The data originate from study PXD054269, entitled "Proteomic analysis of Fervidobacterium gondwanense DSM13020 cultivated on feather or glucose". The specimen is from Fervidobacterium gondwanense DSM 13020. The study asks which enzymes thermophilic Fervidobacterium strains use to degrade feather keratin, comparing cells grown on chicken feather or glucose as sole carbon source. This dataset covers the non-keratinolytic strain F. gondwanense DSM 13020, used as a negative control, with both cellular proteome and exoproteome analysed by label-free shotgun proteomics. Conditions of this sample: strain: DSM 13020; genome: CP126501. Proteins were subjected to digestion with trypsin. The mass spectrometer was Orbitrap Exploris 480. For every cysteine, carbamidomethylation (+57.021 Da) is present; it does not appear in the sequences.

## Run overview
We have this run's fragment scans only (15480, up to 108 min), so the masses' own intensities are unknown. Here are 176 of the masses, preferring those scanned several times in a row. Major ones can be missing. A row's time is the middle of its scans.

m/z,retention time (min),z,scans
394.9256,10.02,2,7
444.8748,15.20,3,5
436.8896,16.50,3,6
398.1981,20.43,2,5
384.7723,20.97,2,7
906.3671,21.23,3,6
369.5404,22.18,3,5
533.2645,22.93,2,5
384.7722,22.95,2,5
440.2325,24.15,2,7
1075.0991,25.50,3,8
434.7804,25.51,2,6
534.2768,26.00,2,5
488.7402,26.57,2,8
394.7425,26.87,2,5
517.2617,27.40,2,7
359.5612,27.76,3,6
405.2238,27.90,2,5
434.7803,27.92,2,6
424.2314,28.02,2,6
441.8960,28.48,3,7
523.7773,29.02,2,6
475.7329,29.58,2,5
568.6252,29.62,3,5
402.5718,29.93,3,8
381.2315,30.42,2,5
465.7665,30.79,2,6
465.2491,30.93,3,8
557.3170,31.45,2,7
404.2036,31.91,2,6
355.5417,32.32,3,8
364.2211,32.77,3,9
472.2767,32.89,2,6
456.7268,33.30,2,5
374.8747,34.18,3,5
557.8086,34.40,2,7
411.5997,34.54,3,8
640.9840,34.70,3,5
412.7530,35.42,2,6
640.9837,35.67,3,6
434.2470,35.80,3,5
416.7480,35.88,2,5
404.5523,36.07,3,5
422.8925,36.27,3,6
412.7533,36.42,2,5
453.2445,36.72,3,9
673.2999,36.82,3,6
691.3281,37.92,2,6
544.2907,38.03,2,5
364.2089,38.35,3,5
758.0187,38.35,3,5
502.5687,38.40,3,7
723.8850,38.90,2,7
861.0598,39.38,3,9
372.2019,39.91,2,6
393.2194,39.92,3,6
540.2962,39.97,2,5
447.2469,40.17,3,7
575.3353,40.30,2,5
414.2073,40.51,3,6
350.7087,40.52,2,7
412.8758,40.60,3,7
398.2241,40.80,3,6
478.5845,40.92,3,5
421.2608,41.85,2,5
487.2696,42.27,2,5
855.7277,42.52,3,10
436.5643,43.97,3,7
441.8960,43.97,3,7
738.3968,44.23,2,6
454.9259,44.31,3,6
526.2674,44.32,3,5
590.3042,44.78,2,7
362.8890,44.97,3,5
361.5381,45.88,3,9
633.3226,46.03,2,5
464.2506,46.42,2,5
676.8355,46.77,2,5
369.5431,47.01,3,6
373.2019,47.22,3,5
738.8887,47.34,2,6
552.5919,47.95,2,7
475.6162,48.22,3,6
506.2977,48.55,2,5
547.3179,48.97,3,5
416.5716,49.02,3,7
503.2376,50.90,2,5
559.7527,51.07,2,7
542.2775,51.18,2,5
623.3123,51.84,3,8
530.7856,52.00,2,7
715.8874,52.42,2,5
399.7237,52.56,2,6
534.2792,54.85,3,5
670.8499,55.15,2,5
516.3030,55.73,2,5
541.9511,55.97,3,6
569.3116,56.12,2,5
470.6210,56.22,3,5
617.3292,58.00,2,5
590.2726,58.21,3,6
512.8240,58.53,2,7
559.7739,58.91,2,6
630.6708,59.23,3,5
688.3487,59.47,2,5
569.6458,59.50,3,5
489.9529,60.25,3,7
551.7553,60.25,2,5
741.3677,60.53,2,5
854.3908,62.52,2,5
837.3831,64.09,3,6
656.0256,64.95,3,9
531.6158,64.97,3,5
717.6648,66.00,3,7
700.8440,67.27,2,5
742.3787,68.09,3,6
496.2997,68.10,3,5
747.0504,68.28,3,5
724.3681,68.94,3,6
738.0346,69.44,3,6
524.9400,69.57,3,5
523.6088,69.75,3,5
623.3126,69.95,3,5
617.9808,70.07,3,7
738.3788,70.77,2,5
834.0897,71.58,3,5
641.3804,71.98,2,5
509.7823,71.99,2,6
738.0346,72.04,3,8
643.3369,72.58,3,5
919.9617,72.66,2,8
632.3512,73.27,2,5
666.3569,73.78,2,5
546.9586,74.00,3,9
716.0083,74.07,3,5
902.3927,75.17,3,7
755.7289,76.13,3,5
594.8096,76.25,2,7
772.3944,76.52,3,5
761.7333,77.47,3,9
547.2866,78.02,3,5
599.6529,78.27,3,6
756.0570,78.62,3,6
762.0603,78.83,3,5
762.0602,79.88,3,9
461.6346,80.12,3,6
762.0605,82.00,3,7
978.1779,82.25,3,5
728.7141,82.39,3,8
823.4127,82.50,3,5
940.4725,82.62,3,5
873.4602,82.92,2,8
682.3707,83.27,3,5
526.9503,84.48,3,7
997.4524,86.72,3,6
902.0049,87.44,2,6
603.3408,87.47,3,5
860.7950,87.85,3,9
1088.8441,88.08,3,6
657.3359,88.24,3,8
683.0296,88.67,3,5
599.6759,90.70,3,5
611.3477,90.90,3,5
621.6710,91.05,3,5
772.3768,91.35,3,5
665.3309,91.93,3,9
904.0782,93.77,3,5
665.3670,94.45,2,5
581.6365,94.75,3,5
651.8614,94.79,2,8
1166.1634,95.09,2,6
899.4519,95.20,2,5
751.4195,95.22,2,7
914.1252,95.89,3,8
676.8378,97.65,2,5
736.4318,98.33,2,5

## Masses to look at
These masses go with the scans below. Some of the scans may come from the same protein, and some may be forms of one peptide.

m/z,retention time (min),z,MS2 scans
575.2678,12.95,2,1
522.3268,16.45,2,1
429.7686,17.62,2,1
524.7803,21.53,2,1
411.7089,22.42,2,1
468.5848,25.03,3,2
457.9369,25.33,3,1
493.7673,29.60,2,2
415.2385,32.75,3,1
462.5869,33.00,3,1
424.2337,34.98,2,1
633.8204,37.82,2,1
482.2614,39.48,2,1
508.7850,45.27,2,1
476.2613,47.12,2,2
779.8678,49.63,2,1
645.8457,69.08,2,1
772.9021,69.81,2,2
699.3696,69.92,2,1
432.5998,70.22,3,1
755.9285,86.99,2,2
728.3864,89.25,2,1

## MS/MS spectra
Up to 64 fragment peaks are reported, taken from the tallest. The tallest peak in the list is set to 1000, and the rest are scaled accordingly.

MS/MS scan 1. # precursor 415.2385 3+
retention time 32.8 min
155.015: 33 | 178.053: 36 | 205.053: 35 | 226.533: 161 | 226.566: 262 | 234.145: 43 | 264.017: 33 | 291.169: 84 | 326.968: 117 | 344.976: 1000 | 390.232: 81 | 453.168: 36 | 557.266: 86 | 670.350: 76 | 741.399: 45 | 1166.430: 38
Likeliest peptide: AREEALALVGSK
Confidence in the match: almost certain
Identified fragments: y(2)+ (234.145), y(3)+ (291.169), y(4)+ (390.232), b(5)+ (557.266), b(6)+ (670.350), b(7)+ (741.399)

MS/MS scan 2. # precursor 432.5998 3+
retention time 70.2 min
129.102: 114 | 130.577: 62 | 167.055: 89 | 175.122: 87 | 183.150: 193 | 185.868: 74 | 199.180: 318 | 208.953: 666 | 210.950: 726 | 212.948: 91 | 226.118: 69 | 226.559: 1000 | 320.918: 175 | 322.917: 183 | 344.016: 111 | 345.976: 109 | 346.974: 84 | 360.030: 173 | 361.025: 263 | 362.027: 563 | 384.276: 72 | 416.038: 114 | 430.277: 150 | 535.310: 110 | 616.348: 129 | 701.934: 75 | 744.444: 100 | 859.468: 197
Likeliest peptide: LLPLDKWALAR
Confidence in the match: almost certain
Identified fragments: y(1)+ (175.122), a(2)+ (199.180), y(4)+ (430.277), y(9)++ (535.310), y(5)+ (616.348), y(6)+ (744.444), y(7)+ (859.468)

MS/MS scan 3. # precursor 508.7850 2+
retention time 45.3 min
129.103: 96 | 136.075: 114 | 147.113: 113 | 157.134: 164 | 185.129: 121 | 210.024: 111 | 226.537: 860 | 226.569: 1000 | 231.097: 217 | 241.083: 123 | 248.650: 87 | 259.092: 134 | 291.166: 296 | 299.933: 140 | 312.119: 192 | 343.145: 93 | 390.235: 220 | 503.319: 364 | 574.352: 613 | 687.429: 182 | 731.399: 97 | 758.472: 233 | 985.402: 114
Likeliest peptide: EEALALVGSK
Confidence in the match: almost certain
Identified fragments: y(1)-H2O+ (129.103), y(1)+ (147.113), int. AL-CO (157.134), int. AL (185.129), a(2)+ (231.097), b(2)-H2O+ (241.083), b(2)+ (259.092), y(3)+ (291.166), b(3)-H2O+ (312.119), y(4)+ (390.235), y(5)+ (503.319), y(6)+ (574.352), y(7)+ (687.429), y(8)+ (758.472)

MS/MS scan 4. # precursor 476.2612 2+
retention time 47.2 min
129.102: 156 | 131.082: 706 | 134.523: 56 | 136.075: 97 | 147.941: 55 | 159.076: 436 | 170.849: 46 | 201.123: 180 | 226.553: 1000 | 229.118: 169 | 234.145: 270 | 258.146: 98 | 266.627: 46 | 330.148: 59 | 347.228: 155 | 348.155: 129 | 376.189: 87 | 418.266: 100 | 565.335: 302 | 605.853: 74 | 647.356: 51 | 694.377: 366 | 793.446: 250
Likeliest peptide: SAVEFALSK
Confidence in the match: almost certain
Identified fragments: y(1)-H2O+ (129.102), a(2)+ (131.082), b(2)+ (159.076), y(4)-NH3++ (201.123), int. VE (229.118), y(2)+ (234.145), b(3)+ (258.146), y(3)+ (347.228), int. EFA (348.155), int. VEF (376.189), y(4)+ (418.266), y(5)+ (565.335), y(6)+ (694.377), y(7)+ (793.446)

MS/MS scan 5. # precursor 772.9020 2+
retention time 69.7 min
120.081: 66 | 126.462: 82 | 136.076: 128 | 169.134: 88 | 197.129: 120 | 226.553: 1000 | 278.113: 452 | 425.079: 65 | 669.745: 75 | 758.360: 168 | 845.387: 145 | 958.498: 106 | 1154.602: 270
Likeliest peptide: YNLPVLSPVDNEGK
Confidence in the match: highly likely
Identified fragments: immonium Y (136.076), int. PV-CO (169.134), int. PV (197.129), b(2)+ (278.113), y(7)+ (758.360), y(8)+ (845.387), y(9)+ (958.498), y(11)+ (1154.602)

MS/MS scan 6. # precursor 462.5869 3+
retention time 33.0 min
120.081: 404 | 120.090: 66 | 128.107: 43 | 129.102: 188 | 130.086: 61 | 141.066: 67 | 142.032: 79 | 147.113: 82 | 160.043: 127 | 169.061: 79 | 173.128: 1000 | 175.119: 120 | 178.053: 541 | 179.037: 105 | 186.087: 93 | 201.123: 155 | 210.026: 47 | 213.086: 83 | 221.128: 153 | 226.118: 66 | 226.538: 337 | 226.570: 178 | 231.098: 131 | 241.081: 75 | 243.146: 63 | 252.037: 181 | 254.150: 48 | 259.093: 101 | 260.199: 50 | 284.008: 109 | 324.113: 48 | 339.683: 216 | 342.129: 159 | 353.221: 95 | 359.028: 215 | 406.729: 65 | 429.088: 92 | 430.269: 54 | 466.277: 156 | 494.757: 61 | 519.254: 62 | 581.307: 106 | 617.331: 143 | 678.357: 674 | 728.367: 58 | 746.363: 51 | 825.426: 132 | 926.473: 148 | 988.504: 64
Likeliest peptide: ANLVNKEPEMLK
Confidence in the match: highly likely
Identified fragments: y(1)-H2O+ (129.102), y(1)-NH3+ (130.086), y(1)+ (147.113), b(2)-NH3+ (169.061), b(2)+ (186.087), y(2)+ (260.199), y(8)++ (494.757), y(5)+ (617.331), y(6)-H2O+ (728.367), y(6)+ (746.363), y(8)+ (988.504)

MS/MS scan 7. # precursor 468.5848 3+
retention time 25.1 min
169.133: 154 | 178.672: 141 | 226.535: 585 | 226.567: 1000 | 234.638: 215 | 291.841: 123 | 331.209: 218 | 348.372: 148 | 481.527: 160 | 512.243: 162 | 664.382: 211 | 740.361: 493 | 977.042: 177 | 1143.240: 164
Likeliest peptide: RPEEIDPVHVGR
Confidence in the match: highly likely
Identified fragments: y(4)++ (234.638), y(3)+ (331.209), b(4)+ (512.243), y(6)+ (664.382), b(6)+ (740.361)

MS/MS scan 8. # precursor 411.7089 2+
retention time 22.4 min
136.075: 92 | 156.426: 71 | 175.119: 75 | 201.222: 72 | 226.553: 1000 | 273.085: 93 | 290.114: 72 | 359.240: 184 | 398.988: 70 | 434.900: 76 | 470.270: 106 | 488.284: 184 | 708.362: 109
Likeliest peptide: NGYEALR
Confidence in the match: almost certain
Identified fragments: immonium Y (136.075), y(1)+ (175.119), y(3)+ (359.240), y(4)-H2O+ (470.270), y(4)+ (488.284), y(6)+ (708.362)

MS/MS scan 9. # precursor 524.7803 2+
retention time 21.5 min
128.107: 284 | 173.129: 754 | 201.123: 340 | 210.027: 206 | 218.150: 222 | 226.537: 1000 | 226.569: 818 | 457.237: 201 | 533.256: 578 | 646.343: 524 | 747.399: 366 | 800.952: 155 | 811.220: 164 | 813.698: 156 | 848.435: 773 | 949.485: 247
Likeliest peptide: VTTTLGEEAK
Confidence in the match: almost certain
Identified fragments: a(2)+ (173.129), b(2)+ (201.123), y(2)+ (218.150), y(5)+ (533.256), y(6)+ (646.343), y(7)+ (747.399), y(8)+ (848.435), y(9)+ (949.485)

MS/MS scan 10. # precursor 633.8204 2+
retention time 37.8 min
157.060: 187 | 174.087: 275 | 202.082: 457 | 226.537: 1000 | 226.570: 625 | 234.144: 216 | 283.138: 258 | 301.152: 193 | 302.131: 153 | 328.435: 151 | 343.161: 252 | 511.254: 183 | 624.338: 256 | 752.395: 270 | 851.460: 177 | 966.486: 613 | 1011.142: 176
Likeliest peptide: NSVDVQINYSK
Confidence in the match: almost certain
Identified fragments: a(2)+ (174.087), b(2)+ (202.082), y(2)+ (234.144), b(3)-H2O+ (283.138), b(3)+ (301.152), int. DVQ (343.161), y(4)+ (511.254), y(5)+ (624.338), y(6)+ (752.395), y(7)+ (851.460), y(8)+ (966.486)

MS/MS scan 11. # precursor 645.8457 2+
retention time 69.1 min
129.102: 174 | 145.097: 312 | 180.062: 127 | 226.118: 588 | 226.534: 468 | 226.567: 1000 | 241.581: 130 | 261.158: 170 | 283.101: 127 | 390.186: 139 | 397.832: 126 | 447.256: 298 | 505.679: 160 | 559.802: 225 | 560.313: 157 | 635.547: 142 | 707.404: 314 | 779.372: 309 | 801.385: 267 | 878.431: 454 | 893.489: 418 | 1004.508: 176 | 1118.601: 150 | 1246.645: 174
Likeliest peptide: ATPQWFISVNK
Confidence in the match: almost certain
Identified fragments: y(1)-H2O+ (129.102), a(2)+ (145.097), y(2)+ (261.158), y(4)+ (447.256), y(9)++ (559.802), y(6)+ (707.404), y(7)+ (893.489), y(9)+ (1118.601)

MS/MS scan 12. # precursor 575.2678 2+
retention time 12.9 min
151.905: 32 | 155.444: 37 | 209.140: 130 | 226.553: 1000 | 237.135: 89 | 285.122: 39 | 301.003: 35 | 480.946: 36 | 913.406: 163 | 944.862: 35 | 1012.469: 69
Likeliest peptide: HVTDYSNASR
Confidence in the match: about even
Identified fragments: a(2)+ (209.140), b(2)+ (237.135), y(8)+ (913.406), y(9)+ (1012.469)

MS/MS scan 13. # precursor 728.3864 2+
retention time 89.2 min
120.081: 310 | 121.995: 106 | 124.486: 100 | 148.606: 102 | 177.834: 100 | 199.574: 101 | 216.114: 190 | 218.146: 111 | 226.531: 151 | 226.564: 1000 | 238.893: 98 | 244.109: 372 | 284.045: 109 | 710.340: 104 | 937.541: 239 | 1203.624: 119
Likeliest peptide: GWFQSSIFLATAK
Confidence in the match: highly likely
Identified fragments: immonium F (120.081), a(2)+ (216.114), y(2)+ (218.146), b(2)+ (244.109), y(9)+ (937.541)

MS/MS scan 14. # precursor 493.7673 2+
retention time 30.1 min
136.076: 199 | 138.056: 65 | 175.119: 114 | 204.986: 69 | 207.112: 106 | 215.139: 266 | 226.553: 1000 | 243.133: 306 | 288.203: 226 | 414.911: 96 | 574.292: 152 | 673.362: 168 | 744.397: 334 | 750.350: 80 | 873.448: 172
Likeliest peptide: IEAVGNDLR
Confidence in the match: almost certain
Identified fragments: y(1)+ (175.119), a(2)+ (215.139), b(2)+ (243.133), y(2)+ (288.203), y(5)+ (574.292), y(6)+ (673.362), y(7)+ (744.397), y(8)+ (873.448)

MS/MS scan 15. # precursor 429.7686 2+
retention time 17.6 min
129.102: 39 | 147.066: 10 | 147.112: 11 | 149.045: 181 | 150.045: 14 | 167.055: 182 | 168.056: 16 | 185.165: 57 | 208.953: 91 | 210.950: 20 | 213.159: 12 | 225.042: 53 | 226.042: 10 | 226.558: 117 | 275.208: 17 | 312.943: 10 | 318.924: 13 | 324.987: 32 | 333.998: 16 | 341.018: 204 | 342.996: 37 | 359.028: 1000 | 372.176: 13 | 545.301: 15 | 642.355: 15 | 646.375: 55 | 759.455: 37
Likeliest peptide: VLEEIKK
Confidence in the match: about even
Identified fragments: y(1)-H2O+ (129.102), y(1)+ (147.112), a(2)+ (185.165), b(2)+ (213.159), y(2)+ (275.208), y(5)+ (646.375), y(6)+ (759.455)

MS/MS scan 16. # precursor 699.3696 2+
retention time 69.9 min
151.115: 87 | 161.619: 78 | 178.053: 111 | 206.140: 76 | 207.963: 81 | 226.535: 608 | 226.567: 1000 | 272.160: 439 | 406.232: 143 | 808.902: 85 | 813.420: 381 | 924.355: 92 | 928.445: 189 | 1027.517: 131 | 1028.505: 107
Likeliest peptide: TGLVVDPYFSATK
Confidence in the match: highly likely
Identified fragments: b(3)+ (272.160), y(4)+ (406.232), y(7)+ (813.420), y(8)+ (928.445), y(9)+ (1027.517)

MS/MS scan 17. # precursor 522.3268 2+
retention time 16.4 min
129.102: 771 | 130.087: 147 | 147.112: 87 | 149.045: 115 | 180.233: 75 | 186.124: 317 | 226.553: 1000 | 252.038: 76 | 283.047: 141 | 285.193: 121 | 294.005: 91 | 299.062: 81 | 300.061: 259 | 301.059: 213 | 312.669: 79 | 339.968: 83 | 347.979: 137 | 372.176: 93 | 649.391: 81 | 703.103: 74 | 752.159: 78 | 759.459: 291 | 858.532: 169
Likeliest peptide: GKVLEEIKK
Confidence in the match: highly likely
Identified fragments: y(1)-H2O+ (129.102), y(1)-NH3+ (130.087), y(1)+ (147.112), b(2)+ (186.124), b(3)+ (285.193), int. LEE (372.176), y(6)+ (759.459), y(7)+ (858.532)

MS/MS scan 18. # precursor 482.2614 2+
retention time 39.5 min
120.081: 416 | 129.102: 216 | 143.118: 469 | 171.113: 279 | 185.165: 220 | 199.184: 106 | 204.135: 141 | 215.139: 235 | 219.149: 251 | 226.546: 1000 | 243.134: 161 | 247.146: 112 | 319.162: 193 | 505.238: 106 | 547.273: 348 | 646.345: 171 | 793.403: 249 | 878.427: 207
Likeliest peptide: AVFVVEDGK
Confidence in the match: almost certain
Identified fragments: immonium F (120.081), y(1)-H2O+ (129.102), a(2)+ (143.118), b(2)+ (171.113), y(2)+ (204.135), int. VF-CO (219.149), int. VF (247.146), y(3)+ (319.162), y(5)+ (547.273), y(6)+ (646.345), y(7)+ (793.403)

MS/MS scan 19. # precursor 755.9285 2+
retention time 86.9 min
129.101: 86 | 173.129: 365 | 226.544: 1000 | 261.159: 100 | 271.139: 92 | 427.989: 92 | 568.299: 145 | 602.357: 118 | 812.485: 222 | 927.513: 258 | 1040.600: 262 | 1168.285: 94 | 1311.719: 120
Likeliest peptide: SLGNVIDPLEIVNK
Confidence in the match: highly likely
Identified fragments: y(1)-H2O+ (129.101), a(2)+ (173.129), y(2)+ (261.159), int. GNV (271.139), y(5)+ (602.357), y(7)+ (812.485), y(8)+ (927.513), y(9)+ (1040.600)

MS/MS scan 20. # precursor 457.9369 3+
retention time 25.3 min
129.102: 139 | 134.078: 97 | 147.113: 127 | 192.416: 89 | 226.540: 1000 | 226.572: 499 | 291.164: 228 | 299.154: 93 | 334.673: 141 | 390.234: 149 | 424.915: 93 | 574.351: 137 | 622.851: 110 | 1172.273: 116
Compared with scan 3, the neutral mass is about 355.23 Da heavier. Recurring here: that scan's y(1)+, y(3)+, y(4)+ and y(6)+.
Likeliest peptide: KAREEALALVGSK
Confidence in the match: highly likely
Identified fragments: y(1)-H2O+ (129.102), y(1)+ (147.113), y(3)+ (291.164), b(5)-NH3++ (299.154), b(6)-NH3++ (334.673), y(4)+ (390.234), y(6)+ (574.351)

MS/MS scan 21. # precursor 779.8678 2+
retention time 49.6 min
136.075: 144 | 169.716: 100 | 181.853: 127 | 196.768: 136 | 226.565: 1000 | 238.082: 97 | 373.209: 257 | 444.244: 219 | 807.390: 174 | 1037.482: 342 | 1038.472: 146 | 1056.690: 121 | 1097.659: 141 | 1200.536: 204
Likeliest peptide: LGTSYTETFDAPEK
Confidence in the match: highly likely
Identified fragments: immonium Y (136.075), y(3)+ (373.209), y(4)+ (444.244), y(7)+ (807.390), y(9)+ (1037.482), y(10)+ (1200.536)

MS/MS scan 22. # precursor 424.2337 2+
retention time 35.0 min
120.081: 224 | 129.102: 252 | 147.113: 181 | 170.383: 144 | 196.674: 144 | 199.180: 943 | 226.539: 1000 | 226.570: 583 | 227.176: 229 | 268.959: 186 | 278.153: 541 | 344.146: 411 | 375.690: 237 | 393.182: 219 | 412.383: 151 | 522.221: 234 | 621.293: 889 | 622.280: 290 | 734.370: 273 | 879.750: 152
Likeliest peptide: IIVEDMK
Confidence in the match: almost certain
Identified fragments: y(1)-H2O+ (129.102), y(1)+ (147.113), a(2)+ (199.180), b(2)+ (227.176), y(2)+ (278.153), int. VED (344.146), y(3)+ (393.182), y(4)+ (522.221), y(5)+ (621.293), y(6)+ (734.370)

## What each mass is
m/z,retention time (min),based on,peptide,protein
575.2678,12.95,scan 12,HVTDYSNASR (uncertain),"ATP:glycerol 3-phosphotransferase (A0A1M7S5L1), if the peptide is right"
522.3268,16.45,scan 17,GKVLEEIKK,ileS
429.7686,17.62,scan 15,VLEEIKK (uncertain),"ileS, if the peptide is right"
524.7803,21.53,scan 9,VTTTLGEEAK,ileS
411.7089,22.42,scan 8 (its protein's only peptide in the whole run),NGYEALR,5-methylthioadenosine/S-adenosylhomocysteine deaminase (A0A1M7SBJ2) (rests on one peptide)
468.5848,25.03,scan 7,RPEEIDPVHVGR,PmbA protein (A0A1M7S0E7)
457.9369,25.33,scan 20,KAREEALALVGSK,PmbA protein (A0A1M7S0E7)
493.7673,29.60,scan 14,IEAVGNDLR,PmbA protein (A0A1M7S0E7)
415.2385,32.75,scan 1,AREEALALVGSK,PmbA protein (A0A1M7S0E7)
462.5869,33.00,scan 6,ANLVNKEPEMLK,ileS
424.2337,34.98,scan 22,IIVEDMK,ileS
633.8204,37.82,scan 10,NSVDVQINYSK,PmbA protein (A0A1M7S0E7)
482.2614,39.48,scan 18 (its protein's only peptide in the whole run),AVFVVEDGK,Peroxiredoxin (A0A1M7SBJ3) (rests on one peptide)
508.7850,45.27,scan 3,EEALALVGSK,PmbA protein (A0A1M7S0E7)
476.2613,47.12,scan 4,SAVEFALSK,PmbA protein (A0A1M7S0E7)
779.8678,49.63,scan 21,LGTSYTETFDAPEK,PmbA protein (A0A1M7S0E7)
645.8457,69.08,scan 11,ATPQWFISVNK,ileS
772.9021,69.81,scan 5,YNLPVLSPVDNEGK,ileS
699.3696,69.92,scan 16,TGLVVDPYFSATK,ATP:glycerol 3-phosphotransferase (A0A1M7S5L1)
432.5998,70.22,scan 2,LLPLDKWALAR,ileS
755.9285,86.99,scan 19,SLGNVIDPLEIVNK,ileS
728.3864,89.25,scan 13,GWFQSSIFLATAK,ileS

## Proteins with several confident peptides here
- Scans 1, 3, 4, 7, 10, 14, 20 and 21: 8 peptides of PmbA protein (SAMN02745226_00398, A0A1M7S0E7). These scans cover residues 17-27, 61-74, 182-215 and 406-414 of its 435 residues.
- Scans 2, 5, 6, 9, 11, 13, 17, 19 and 22: 9 peptides of Isoleucine--tRNA ligase (ileS, A0A1M7TER0). These scans cover residues 18-29, 105-114, 334-347, 366-372, 401-411, 416-424, 556-568, 594-607 and 668-678 of its 912 residues. Scan 15 may belong here too.